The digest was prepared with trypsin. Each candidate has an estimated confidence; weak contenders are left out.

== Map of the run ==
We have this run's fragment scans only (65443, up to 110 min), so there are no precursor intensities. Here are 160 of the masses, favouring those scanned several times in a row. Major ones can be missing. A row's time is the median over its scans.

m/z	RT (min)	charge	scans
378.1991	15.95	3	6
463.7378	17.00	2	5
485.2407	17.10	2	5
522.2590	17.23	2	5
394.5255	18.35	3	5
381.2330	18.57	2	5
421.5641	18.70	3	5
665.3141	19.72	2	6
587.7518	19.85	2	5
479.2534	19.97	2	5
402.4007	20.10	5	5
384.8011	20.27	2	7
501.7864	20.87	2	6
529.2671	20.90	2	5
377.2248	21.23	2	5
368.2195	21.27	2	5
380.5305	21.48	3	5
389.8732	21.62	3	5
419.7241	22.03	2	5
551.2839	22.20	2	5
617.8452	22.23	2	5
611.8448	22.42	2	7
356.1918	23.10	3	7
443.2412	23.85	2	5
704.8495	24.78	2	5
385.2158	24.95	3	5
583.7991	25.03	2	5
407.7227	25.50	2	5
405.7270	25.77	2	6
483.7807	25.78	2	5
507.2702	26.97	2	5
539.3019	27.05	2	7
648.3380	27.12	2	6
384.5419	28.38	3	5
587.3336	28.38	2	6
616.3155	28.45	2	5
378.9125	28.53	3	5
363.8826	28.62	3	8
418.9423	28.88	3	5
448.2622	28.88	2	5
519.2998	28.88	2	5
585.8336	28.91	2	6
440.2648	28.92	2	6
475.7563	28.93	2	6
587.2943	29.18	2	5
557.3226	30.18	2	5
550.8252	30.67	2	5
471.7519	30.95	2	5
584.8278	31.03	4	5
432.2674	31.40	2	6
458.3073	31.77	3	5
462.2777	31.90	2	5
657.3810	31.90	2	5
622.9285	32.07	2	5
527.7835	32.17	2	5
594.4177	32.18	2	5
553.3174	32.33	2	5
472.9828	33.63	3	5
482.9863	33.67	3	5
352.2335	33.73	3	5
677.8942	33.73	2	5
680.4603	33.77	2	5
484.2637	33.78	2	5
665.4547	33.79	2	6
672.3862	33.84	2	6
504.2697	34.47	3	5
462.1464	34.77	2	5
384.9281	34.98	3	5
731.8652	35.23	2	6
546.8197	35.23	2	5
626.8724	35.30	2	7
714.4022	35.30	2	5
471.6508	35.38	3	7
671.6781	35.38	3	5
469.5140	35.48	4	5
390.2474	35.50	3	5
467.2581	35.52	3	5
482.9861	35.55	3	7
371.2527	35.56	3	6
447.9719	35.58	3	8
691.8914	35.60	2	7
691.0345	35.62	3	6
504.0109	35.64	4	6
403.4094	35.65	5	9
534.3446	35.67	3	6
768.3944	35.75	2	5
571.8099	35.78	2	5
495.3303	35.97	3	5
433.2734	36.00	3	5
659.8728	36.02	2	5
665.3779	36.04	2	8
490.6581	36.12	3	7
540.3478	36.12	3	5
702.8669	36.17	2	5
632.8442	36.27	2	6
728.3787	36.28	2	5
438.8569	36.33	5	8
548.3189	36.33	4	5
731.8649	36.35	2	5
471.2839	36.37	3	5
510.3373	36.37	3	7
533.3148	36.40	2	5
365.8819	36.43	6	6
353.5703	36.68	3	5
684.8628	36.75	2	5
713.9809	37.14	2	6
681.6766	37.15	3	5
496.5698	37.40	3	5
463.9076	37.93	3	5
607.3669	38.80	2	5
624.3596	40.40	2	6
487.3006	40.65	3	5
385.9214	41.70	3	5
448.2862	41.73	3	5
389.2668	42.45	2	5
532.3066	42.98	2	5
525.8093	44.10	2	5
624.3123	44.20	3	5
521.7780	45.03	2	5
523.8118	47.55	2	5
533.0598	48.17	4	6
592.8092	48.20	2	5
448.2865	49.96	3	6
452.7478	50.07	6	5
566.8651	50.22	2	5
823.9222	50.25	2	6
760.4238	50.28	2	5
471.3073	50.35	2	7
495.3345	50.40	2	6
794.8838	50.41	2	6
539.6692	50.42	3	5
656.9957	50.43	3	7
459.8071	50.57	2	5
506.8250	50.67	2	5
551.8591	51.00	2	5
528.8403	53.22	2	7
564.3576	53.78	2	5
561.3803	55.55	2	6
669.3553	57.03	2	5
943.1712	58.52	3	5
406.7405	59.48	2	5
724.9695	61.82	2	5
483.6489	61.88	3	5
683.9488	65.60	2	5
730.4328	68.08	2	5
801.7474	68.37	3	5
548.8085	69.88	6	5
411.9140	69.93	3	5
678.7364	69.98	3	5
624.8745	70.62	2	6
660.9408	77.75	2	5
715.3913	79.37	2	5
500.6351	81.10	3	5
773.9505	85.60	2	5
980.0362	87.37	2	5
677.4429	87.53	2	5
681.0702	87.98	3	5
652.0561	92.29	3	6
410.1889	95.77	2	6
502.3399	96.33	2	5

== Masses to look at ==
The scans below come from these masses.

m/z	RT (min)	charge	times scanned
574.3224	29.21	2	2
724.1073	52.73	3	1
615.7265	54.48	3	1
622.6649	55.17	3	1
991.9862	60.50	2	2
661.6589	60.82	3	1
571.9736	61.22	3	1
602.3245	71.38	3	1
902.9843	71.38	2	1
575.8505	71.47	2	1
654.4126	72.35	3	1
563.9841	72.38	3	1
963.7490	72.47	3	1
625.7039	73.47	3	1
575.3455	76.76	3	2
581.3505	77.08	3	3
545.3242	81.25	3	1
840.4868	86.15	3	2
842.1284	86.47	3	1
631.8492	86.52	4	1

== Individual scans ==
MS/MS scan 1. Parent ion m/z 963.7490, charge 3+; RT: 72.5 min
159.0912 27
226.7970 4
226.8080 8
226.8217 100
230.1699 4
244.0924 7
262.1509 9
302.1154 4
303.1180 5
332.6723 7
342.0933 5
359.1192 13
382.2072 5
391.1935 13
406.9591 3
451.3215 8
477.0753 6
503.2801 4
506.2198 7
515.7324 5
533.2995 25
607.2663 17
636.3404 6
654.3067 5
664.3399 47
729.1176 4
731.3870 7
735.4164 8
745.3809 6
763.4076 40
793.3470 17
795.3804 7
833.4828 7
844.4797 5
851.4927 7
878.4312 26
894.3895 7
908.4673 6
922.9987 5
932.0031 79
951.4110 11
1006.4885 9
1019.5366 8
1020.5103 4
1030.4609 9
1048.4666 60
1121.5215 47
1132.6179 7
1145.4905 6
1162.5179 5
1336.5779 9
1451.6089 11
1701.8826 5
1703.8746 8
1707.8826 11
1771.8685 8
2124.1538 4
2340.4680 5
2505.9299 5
Top hit: (tmtpro)-GGNMVDQDWMDSSNPGTWTDESR
Reliability: confident
Identified fragments: 1048.47: y9, 664.34: b4, 1121.52: b8, 763.41: b5, 159.09: imm(W), 878.43: b6, 533.30: b3, 607.27: y5, 793.35: y6, 359.12: int DQD, 391.19: y3, 1451.61: y13, 951.41: y8, 1336.58: y12, 262.15: y2, 1030.46: y9-H2O, 1006.49: b7, 735.42: a5, 244.09: int DQ, 894.39: y7, 506.22: y4, 636.34: a4, 1145.49: y10-NH3, 515.73: y9-H2O^2, 1162.52: y10, 302.12: int DW

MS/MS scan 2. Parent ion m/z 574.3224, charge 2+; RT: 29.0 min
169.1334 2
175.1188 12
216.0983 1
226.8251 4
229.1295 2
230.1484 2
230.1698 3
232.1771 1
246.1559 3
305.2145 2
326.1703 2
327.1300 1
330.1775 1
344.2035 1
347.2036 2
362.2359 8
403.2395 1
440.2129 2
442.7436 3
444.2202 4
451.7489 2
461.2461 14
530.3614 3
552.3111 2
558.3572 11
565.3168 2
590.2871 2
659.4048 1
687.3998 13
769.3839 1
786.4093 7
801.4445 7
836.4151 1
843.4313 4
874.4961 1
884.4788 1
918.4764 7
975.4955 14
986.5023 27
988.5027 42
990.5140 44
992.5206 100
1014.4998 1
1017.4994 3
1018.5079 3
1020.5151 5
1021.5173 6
Top hit: (tmtpro)-GPVENTAR
Reliability: confident
Identified fragments: 461.25: y4, 687.40: b4, 175.12: y1, 558.36: b3, 362.24: b1, 786.41: y7, 801.44: b5, 444.22: y4-NH3, 530.36: a3, 246.16: y2, 565.32: precursor-H2O^2, 347.20: y3, 590.29: y5, 326.17: int PVE, 305.21: intact tag, 229.13: y2-NH3, 440.21: int PVEN, 330.18: y3-NH3, 769.38: y7-NH3, 659.40: a4, 884.48: b6-H2O

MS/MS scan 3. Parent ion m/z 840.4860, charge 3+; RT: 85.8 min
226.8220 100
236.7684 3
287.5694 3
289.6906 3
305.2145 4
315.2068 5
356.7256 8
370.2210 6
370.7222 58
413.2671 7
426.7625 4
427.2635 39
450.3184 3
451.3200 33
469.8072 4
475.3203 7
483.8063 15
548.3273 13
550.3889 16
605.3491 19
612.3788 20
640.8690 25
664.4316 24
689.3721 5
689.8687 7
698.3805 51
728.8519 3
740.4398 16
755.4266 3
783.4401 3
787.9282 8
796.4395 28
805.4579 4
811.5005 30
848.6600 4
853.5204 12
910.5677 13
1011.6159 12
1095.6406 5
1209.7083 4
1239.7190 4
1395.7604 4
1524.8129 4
Top hit: (tmtpro)-GLHQIIENADLTVFNVK(tmtpro)
Reliability: confident
Identified fragments: 370.72: b4^2, 698.38: b10^2, 427.26: b5^2, 451.32: y1, 811.50: y4, 796.44: b12-H2O^2, 640.87: b9^2, 664.43: y3, 612.38: b3, 605.35: b8^2, 740.44: b4, 550.39: y2, 483.81: b6^2, 548.33: b7^2, 910.57: y5, 853.52: b5, 1011.62: y6, 475.32: b2, 689.87: b10-NH3^2, 1095.64: b7, 689.37: b10-H2O^2, 1239.72: y8, 1395.76: b10, 305.21: intact tag

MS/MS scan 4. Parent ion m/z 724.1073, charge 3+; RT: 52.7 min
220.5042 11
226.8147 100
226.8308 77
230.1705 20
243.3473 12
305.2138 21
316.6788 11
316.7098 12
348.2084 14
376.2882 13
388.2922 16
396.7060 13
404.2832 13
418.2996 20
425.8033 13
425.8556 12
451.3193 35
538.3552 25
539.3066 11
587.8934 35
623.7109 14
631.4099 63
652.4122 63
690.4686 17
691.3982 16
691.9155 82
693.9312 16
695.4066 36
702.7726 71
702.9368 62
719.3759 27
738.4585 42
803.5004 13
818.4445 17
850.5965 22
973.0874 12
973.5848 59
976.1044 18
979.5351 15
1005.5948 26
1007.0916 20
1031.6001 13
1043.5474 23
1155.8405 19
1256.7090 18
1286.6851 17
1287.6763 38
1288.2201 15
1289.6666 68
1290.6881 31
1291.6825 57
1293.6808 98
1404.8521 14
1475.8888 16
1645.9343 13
Top hit: (tmtpro)-IK(tmtpro)PQVETAPM(ox)K(tmtpro)
Reliability: confident
Identified fragments: 702.77: precursor-CH4SO^3, 631.41: y3-CH4SO, 652.41: b6^2, 702.94: b7^2, 738.46: b8^2, 695.41: y3, 587.89: b5^2, 451.32: y1, 538.36: b4^2, 850.60: b2, 305.21: intact tag, 418.30: b1, 1256.71: y9-CH4SO, 693.93: b7-H2O^2, 1475.89: b8, 348.21: y3^2, 1404.85: b7, 1031.60: y7-CH4SO, 425.80: b2^2, 539.31: y7-H2O^2

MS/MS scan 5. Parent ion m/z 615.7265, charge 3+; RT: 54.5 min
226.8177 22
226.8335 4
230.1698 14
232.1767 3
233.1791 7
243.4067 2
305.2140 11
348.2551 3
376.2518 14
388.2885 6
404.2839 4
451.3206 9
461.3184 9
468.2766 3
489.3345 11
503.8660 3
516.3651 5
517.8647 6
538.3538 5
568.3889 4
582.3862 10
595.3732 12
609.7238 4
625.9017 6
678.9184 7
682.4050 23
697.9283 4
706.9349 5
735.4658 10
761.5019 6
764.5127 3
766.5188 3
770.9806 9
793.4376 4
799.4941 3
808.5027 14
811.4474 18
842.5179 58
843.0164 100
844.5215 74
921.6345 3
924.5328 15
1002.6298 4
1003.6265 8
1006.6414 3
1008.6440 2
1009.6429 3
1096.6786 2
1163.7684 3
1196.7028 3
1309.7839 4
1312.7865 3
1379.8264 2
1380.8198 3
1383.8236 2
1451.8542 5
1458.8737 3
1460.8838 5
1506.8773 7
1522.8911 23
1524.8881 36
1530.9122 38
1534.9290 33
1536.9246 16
Top hit: (tmtpro)-ALK(tmtpro)LESGSK(tmtpro)
Reliability: confident
Identified fragments: 682.41: y4, 811.45: y5, 924.53: y6, 376.25: b1, 595.37: y3, 305.21: intact tag, 489.33: b2, 735.47: y8^2, 582.39: b5^2, 461.32: b3^2, 451.32: y1, 678.92: y7^2, 625.90: b6^2, 517.86: b4^2, 538.35: y2, 609.72: precursor-H2O^3, 793.44: y5-H2O, 697.93: b8^2, 348.26: a1, 1163.77: b5, 921.63: b3

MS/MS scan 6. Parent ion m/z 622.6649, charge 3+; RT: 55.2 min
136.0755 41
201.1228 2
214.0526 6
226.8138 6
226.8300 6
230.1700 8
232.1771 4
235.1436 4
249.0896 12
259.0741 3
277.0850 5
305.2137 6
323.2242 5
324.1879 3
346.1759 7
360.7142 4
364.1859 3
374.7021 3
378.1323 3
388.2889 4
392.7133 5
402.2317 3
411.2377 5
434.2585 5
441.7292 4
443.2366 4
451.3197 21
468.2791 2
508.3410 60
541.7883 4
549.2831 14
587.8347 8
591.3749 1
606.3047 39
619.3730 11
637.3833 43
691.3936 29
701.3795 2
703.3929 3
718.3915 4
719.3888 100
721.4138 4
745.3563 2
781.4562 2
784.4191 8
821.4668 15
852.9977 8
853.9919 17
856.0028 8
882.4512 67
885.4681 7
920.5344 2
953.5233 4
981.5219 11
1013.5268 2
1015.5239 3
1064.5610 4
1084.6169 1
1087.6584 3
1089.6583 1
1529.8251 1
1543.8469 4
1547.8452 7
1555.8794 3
Top hit: (tmtpro)-EDGIYVTM(ox)EGK(tmtpro)
Reliability: confident
Identified fragments: 719.39: b4, 882.45: b5, 508.34: y2, 637.38: y3, 136.08: imm(Y), 606.30: b3, 691.39: a4, 451.32: y1, 821.47: y5-CH4SO, 549.28: b2, 249.09: int TM(ox), 981.52: b6, 619.37: y3-H2O, 784.42: y4, 346.18: int YVT-H2O, 885.47: y5, 305.21: intact tag, 434.26: b1, 411.24: y5-CH4SO^2, 392.71: y4^2, 277.09: int M(ox)E, 360.71: y4-CH4SO^2, 443.24: y5^2, 1064.56: b7-H2O, 953.52: a6, 259.07: int M(ox)E-H2O, 378.13: int TM(ox)E, 364.19: int YVT, 201.12: int VT, 920.53: y6-CH4SO, 701.38: b4-H2O

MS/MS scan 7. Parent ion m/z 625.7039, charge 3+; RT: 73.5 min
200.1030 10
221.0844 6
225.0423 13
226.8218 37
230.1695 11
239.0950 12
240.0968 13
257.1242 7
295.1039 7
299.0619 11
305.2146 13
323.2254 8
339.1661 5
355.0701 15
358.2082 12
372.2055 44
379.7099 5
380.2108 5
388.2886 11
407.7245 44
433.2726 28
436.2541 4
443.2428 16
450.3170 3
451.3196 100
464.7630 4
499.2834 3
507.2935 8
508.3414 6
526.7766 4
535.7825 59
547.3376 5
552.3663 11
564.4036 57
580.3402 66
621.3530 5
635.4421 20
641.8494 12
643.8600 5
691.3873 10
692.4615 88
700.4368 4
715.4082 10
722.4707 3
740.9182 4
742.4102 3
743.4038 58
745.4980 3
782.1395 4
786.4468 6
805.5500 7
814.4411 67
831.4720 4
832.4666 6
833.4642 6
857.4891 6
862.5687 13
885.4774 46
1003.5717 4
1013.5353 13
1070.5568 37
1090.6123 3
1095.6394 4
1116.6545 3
Top hit: (tmtpro)-QFYAAQGIGALK(tmtpro)
Reliability: confident
Identified fragments: 451.32: y1, 692.46: y4, 814.44: b4, 580.34: b2, 743.40: b3, 564.40: y2, 885.48: b5, 1070.56: b7, 433.27: b1, 635.44: y3, 305.21: intact tag, 1013.54: b6, 862.57: y6, 200.10: int AQ, 715.41: a3, 805.55: y5, 257.12: int AQG, 786.45: a4, 857.49: a5

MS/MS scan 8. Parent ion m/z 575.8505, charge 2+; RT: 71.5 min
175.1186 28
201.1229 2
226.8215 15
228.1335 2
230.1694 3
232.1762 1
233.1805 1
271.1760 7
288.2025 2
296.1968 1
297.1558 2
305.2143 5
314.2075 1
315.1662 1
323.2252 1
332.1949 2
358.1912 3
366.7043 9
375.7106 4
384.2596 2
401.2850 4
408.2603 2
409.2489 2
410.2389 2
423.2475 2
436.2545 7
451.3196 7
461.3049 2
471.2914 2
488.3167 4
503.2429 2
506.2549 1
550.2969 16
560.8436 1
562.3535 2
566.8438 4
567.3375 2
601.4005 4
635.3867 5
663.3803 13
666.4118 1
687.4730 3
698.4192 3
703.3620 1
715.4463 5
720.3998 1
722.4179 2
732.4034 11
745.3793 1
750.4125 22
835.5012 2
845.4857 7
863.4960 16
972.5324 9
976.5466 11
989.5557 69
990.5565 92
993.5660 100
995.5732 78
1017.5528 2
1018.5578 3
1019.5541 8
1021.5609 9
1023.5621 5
Top hit: (tmtpro)-MNISLLR
Reliability: confident
Identified fragments: 175.12: y1, 750.41: b4, 550.30: b2, 863.50: b5, 663.38: b3, 732.40: b4-H2O, 845.49: b5-H2O, 436.25: b1, 271.18: y2-NH3, 715.45: y6, 635.39: a3, 305.21: intact tag, 566.84: precursor-H2O^2, 488.32: y4, 601.40: y5, 401.29: y3, 698.42: y6-NH3, 567.34: precursor-NH3^2, 835.50: a5, 384.26: y3-NH3, 288.20: y2, 722.42: a4, 471.29: y4-NH3, 297.16: int NIS-H2O, 408.26: a1, 314.21: int ISL, 315.17: int NIS, 296.20: int ISL-H2O

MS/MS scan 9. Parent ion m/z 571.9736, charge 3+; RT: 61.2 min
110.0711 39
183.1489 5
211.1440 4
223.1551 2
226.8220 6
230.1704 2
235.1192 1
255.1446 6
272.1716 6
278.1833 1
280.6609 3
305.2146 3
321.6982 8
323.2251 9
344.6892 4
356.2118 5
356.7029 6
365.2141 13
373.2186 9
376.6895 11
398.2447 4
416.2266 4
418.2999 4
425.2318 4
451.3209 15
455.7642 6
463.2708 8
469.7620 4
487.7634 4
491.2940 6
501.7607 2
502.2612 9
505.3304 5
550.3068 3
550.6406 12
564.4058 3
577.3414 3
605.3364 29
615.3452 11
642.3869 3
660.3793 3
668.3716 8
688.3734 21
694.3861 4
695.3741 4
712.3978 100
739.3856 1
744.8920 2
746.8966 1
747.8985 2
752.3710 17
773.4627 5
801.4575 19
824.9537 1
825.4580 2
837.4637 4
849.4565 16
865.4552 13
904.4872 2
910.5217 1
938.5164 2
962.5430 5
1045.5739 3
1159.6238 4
Top hit: (tmtpro)-WNM(ox)LHPLETPR
Reliability: confident
Identified fragments: 712.40: y6, 110.07: imm(H), 605.34: b2, 688.37: b3-CH4SO, 801.46: b4-CH4SO, 752.37: b3, 849.46: y7, 865.46: b4, 550.64: precursor-CH4SO^3, 615.35: y5, 502.26: y4, 373.22: y3, 356.70: y6^2, 491.29: b1, 255.14: y2-NH3, 272.17: y2, 183.15: int PL-CO, 962.54: y8, 1159.62: y10-CH4SO, 837.46: a4, 425.23: y7^2, 211.14: int PL, 694.39: y6-H2O, 416.23: y7-H2O^2, 695.37: y6-NH3, 305.21: intact tag, 1045.57: y9-CH4SO, 577.34: a2, 501.76: b5^2, 938.52: b5-CH4SO, 235.12: int HP

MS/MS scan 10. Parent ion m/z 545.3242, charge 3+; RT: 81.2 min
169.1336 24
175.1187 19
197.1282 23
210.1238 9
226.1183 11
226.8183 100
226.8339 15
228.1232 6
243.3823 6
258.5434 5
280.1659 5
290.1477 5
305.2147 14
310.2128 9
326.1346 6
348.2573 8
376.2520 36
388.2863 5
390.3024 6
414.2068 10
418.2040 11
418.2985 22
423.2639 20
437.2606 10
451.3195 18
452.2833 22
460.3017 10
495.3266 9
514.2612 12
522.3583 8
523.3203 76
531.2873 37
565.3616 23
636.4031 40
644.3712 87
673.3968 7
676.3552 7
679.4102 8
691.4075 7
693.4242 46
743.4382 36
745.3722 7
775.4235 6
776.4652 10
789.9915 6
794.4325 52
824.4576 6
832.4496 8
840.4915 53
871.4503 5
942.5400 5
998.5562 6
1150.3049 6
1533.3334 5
Top hit: (tmtpro)-AFLGTPVILQDR
Reliability: confident
Identified fragments: 644.37: y5, 523.32: b2, 840.49: y7, 693.42: b4, 636.40: b3, 531.29: y4, 376.25: b1, 743.44: y6, 169.13: int PV-CO, 197.13: int PV, 175.12: y1, 305.21: intact tag, 514.26: y4-NH3, 418.20: y3, 776.47: b5-H2O, 310.21: int PVI, 495.33: a2, 348.26: a1, 998.56: y9, 290.15: y2

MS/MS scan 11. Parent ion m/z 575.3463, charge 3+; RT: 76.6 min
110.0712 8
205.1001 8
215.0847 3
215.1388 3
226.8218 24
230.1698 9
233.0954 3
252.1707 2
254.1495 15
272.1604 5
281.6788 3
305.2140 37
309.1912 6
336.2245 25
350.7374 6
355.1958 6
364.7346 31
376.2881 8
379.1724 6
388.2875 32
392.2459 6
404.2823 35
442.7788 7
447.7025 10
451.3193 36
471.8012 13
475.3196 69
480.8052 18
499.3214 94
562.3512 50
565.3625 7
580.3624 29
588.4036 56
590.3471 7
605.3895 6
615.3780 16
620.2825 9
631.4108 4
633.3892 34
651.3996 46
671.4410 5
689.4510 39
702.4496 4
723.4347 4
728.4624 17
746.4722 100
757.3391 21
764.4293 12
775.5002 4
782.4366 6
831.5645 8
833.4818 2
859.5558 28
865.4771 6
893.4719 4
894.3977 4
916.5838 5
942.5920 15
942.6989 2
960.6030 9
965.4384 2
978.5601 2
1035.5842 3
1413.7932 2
Top hit: unidentified

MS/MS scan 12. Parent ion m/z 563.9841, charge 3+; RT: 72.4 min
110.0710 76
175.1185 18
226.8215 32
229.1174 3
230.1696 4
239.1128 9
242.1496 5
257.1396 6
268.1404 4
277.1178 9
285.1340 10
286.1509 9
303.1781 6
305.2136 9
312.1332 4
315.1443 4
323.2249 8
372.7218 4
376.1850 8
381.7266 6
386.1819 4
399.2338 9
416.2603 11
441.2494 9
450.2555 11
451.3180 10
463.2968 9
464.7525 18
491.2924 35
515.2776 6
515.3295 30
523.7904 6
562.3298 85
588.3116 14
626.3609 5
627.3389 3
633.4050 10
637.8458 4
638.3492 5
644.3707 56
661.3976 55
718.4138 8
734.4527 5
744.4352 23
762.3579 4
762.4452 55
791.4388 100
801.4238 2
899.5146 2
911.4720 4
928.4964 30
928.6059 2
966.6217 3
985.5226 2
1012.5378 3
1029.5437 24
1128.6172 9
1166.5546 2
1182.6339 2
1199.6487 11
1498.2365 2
Top hit: (tmtpro)-WAVTHFEVLQR
Reliability: confident
Identified fragments: 791.44: y6, 562.33: b2, 110.07: imm(H), 644.37: y5, 661.40: b3, 762.45: b4, 491.29: b1, 515.33: y4, 928.50: y7, 1029.54: y8, 744.44: b4-H2O, 175.12: y1, 464.75: y7^2, 588.31: b7^2, 450.26: b5^2, 416.26: y3, 1199.65: y10, 285.13: int HF, 633.41: a3, 277.12: int FE, 239.11: int TH, 286.15: y2-NH3, 305.21: intact tag, 441.25: b5-H2O^2, 1128.62: y9, 399.23: y3-NH3, 463.30: a1, 376.19: int FEV, 515.28: y8^2, 257.14: int HF-CO, 523.79: b6^2, 303.18: y2, 734.45: a4, 638.35: b8^2 M+1, 626.36: y5-H2O, 242.15: int LQ, 637.85: b8^2, 911.47: y7-NH3, 386.18: int THF, 229.12: int EV, 627.34: y5-NH3, 1182.63: y10-NH3

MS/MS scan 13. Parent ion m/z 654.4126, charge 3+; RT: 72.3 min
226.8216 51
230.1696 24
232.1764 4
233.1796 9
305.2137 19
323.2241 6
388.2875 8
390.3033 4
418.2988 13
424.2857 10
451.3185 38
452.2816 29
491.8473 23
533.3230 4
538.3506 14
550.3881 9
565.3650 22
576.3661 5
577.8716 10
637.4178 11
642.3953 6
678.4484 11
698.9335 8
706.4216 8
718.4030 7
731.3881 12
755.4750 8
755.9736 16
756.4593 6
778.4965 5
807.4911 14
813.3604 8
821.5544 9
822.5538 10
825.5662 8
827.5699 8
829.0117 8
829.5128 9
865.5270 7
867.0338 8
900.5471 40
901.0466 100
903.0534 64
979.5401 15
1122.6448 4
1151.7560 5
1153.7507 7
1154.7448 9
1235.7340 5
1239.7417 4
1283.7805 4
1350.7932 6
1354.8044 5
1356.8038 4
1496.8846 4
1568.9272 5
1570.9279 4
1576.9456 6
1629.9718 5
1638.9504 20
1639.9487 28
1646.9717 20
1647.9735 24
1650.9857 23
Top hit: (tmtpro)-FLLEGDK(tmtpro)VK(tmtpro)
Reliability: confident
Identified fragments: 451.32: y1, 452.28: b1, 491.85: y3^2, 565.37: b2, 305.21: intact tag, 979.54: b6, 807.49: b4, 678.45: b3, 577.87: y5^2, 424.29: a1, 1154.74: y5, 550.39: y2, 755.48: y8^2, 698.93: y7^2, 706.42: b7^2, 642.40: y6^2, 1283.78: y6

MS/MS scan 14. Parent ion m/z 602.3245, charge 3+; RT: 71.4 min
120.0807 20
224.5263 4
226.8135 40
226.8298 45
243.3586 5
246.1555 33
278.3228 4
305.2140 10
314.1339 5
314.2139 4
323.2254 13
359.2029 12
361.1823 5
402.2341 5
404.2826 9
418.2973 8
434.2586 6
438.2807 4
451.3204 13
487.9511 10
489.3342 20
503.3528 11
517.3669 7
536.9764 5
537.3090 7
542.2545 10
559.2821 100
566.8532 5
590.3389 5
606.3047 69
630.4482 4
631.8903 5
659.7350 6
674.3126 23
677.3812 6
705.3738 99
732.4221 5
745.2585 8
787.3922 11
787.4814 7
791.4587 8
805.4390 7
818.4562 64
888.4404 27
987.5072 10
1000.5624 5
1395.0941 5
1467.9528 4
Top hit: (tmtpro)-EGDVLVTLDPTDAR
Reliability: confident
Identified fragments: 559.28: y5, 705.37: b4, 606.30: b3, 818.46: b5, 246.16: y2, 888.44: y8, 674.31: y6, 787.39: y7, 542.25: y5-NH3, 305.21: intact tag, 987.51: y9, 434.26: b1, 677.38: a4, 1000.56: b7-H2O, 361.18: y3, 314.13: int DPT

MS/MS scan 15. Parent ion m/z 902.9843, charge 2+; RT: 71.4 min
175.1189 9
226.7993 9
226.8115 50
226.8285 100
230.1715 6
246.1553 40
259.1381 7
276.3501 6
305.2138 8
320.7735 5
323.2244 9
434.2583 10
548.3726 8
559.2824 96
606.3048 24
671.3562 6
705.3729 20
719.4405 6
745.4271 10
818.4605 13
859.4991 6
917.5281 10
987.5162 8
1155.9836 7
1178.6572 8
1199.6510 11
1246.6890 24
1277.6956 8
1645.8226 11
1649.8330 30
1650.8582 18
The same neutral mass as scan 14, in a different charge state and at about the same time. Recurring here: that scan's b1, b3, b4, b5, y2, y5 and y9.
Top hit: (tmtpro)-EGDVLVTLDPTDAR
Reliability: confident
Identified fragments: 559.28: y5, 246.16: y2, 1246.69: b9, 606.30: b3, 705.37: b4, 818.46: b5, 1199.65: y11, 434.26: b1, 917.53: b6, 175.12: y1, 305.21: intact tag, 987.52: y9

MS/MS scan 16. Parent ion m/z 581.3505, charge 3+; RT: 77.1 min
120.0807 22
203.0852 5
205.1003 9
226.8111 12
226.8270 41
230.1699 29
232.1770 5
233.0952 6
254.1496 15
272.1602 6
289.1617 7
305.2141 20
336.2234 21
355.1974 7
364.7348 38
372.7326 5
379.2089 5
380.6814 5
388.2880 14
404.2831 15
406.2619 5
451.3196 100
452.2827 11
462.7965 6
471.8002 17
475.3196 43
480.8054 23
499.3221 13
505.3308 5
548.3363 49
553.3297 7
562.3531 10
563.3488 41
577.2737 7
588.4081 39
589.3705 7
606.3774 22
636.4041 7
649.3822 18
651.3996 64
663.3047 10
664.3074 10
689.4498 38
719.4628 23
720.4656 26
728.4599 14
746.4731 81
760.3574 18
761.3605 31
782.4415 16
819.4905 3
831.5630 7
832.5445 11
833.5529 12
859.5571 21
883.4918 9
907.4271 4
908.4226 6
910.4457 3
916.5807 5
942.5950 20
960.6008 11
Top hit: (tmtpro)-VALTGLTMAEK(tmtpro)
Reliability: confident
Identified fragments: 451.32: y1, 746.47: b5, 651.40: y3, 475.32: b2, 588.41: b3, 689.45: b4, 859.56: b6, 942.60: b7-H2O, 305.21: intact tag, 782.44: y4, 404.28: b1, 254.15: int LTG-H2O, 728.46: b5-H2O, 960.60: b7, 562.35: y2-H2O, 205.10: int TM-CO, 883.49: y5, 831.56: a6, 233.10: int TM, 272.16: int LTG, 203.09: int MA
Probably co-isolated: (tmtpro)-TVTLLFPSTGENR (3+, m/z 580.33): 289.16: y2, 505.33: b2, 606.38: b3, 663.30: y6, 719.46: b4, 760.36: y7, 832.54: b5, 907.43: y8

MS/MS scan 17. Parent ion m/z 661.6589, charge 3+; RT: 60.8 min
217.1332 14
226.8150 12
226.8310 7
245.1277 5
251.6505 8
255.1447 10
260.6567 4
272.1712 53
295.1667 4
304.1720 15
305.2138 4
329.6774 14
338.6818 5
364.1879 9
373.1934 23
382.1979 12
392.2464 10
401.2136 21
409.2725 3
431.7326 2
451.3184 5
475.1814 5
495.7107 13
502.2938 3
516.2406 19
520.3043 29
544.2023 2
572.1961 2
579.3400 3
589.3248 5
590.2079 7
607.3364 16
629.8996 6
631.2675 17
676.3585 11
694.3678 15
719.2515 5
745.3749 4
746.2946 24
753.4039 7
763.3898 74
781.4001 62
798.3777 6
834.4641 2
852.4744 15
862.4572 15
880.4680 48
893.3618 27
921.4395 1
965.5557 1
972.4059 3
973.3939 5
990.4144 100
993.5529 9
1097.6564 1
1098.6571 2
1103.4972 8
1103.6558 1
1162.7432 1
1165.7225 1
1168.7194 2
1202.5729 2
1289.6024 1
Top hit: (tmtpro)-SQSSSVIPFDDDEPR
Reliability: confident
Identified fragments: 990.41: y8, 763.39: b5-H2O, 781.40: b5, 272.17: y2, 880.47: b6, 520.30: b2, 893.36: y7, 746.29: y6, 401.21: y3, 516.24: y4, 631.27: y5, 607.34: b3, 694.37: b4, 862.46: b6-H2O, 852.47: a6, 217.13: int PF-CO, 495.71: y8^2, 676.36: b4-H2O, 392.25: b1, 255.14: y2-NH3, 993.55: b7, 1103.50: y9, 753.40: a5, 590.21: int PFDDD, 475.18: int PFDD, 589.32: b3-H2O, 245.13: int PF, 719.25: int PFDDDE, 973.39: y8-NH3, 305.21: intact tag, 502.29: b2-H2O, 579.34: a3, 972.41: y8-H2O, 1202.57: y10, 965.56: a7, 1289.60: y11

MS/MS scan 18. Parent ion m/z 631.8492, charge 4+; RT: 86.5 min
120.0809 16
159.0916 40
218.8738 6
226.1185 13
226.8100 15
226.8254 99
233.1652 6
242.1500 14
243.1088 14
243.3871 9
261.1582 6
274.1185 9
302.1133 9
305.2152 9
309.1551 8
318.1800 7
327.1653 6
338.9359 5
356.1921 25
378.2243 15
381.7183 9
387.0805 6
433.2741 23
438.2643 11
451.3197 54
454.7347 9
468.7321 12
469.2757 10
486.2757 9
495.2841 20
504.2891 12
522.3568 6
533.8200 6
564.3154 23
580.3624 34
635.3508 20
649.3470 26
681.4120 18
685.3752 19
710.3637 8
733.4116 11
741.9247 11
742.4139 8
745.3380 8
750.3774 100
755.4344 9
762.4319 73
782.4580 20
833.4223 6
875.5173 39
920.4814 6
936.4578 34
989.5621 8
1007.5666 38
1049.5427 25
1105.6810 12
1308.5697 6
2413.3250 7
Top hit: (tmtpro)-QMADWLIQNIPQTTEK(tmtpro)
Reliability: confident
Identified fragments: 750.38: b4, 451.32: y1, 159.09: imm(W), 1007.57: y6, 936.46: b5, 580.36: y2, 356.19: int IQN, 1049.54: b6, 433.27: b1, 564.32: b2, 635.35: b3, 782.46: y4, 495.28: y6-H2O^2, 681.41: y3, 243.11: int QN, 242.15: int IQ, 226.12: int PQ, 504.29: y6^2, 469.28: int LIQN, 305.22: intact tag, 302.11: int DW, 274.12: int DW-CO, 309.16: int PQT-H2O, 989.56: y6-H2O, 327.17: int PQT

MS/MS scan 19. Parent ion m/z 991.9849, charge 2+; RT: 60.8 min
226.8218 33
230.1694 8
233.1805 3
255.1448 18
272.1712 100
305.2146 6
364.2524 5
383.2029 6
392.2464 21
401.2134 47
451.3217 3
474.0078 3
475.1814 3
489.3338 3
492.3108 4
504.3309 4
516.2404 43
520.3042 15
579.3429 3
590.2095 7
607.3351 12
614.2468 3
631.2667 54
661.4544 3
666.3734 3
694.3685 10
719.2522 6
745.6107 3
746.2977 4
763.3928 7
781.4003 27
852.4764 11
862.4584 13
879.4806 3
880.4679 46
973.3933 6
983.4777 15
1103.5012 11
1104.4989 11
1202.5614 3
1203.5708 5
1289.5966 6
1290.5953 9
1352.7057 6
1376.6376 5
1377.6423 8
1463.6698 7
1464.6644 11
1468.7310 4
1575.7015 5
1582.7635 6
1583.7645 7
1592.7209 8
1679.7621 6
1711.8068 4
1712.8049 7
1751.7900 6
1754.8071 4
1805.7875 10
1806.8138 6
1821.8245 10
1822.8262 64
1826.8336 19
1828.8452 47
The same neutral mass as scan 17, at another charge and at about the same time. Recurring here: that scan's y2, y3, y4, y5, y6, y9, y10 and y11.
Top hit: (tmtpro)-SQSSSVIPFDDDEPR
Reliability: confident
Identified fragments: 272.17: y2, 631.27: y5, 401.21: y3, 880.47: b6, 516.24: y4, 781.40: b5, 392.25: b1, 255.14: y2-NH3, 983.48: precursor-NH3^2, 520.30: b2, 862.46: b6-H2O, 607.34: b3, 1464.66: y13 M+1, 1104.50: y9 M+1, 852.48: a6, 1103.50: y9, 694.37: b4, 1290.60: y11 M+1, 1377.64: y12 M+1, 1463.67: y13, 590.21: int PFDDD, 1712.80: b13 M+1, 1583.76: b12 M+1, 763.39: b5-H2O, 973.39: y8-NH3, 305.21: intact tag, 719.25: int PFDDDE, 1289.60: y11, 1352.71: b10, 383.20: y3-H2O, 1582.76: b12, 1376.64: y12, 364.25: a1, 746.30: y6, 492.31: a2, 1711.81: b13, 475.18: int PFDD, 1202.56: y10, 666.37: a4, 614.25: y5-NH3, 579.34: a3

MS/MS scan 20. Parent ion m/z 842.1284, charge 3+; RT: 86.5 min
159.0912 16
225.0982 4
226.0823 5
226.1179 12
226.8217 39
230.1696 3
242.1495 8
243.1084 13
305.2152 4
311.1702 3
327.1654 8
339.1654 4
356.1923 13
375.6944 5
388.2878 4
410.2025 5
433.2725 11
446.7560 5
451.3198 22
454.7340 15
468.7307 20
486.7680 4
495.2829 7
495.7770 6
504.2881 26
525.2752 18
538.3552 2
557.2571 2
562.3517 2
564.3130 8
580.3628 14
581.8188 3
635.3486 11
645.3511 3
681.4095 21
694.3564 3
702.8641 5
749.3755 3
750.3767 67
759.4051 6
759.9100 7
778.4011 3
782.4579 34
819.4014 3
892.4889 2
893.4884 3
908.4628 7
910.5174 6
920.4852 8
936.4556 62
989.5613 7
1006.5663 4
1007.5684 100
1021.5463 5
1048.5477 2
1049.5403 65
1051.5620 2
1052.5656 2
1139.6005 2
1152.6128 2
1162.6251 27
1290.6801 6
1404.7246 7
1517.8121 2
Same neutral mass as scan 18, at another charge and at about the same time. Shared peaks include scan 18's b5, b6, y1, y2, y3, y4, y6 and y6^2.
Top hit: (tmtpro)-QMADWLIQNIPQTTEK(tmtpro)
Reliability: confident
Identified fragments: 1007.57: y6, 750.38: b4, 1049.54: b6, 936.46: b5, 782.46: y4, 1162.63: b7, 504.29: y6^2, 451.32: y1, 681.41: y3, 159.09: imm(W), 580.36: y2, 356.19: int IQN, 243.11: int QN, 226.12: int PQ, 635.35: b3, 433.27: b1, 242.15: int IQ, 327.17: int PQT, 564.31: b2, 1404.72: b9, 908.46: a5, 989.56: y6-H2O, 495.28: y6-H2O^2, 1290.68: b8, 495.78: y6-NH3^2, 910.52: y5, 446.76: y5-H2O^2, 1021.55: a6, 305.22: intact tag, 893.49: y5-NH3, 1517.81: b10, 562.35: y2-H2O, 557.26: int PQTTE

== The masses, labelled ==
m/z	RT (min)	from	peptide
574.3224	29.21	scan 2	(tmtpro)-GPVENTAR
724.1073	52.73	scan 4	(tmtpro)-IK(tmtpro)PQVETAPM(ox)K(tmtpro)
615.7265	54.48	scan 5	(tmtpro)-ALK(tmtpro)LESGSK(tmtpro)
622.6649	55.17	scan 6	(tmtpro)-EDGIYVTM(ox)EGK(tmtpro)
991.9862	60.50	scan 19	(tmtpro)-SQSSSVIPFDDDEPR
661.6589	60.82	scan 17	(tmtpro)-SQSSSVIPFDDDEPR
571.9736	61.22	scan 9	(tmtpro)-WNM(ox)LHPLETPR
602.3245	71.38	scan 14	(tmtpro)-EGDVLVTLDPTDAR
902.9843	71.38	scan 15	(tmtpro)-EGDVLVTLDPTDAR
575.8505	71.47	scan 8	(tmtpro)-MNISLLR
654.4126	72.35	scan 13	(tmtpro)-FLLEGDK(tmtpro)VK(tmtpro)
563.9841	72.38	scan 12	(tmtpro)-WAVTHFEVLQR
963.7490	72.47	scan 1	(tmtpro)-GGNMVDQDWMDSSNPGTWTDESR
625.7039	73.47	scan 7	(tmtpro)-QFYAAQGIGALK(tmtpro)
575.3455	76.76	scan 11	unknown
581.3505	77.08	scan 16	(tmtpro)-VALTGLTMAEK(tmtpro)
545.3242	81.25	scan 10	(tmtpro)-AFLGTPVILQDR
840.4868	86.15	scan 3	(tmtpro)-GLHQIIENADLTVFNVK(tmtpro)
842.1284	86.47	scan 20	(tmtpro)-QMADWLIQNIPQTTEK(tmtpro)
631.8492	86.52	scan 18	(tmtpro)-QMADWLIQNIPQTTEK(tmtpro)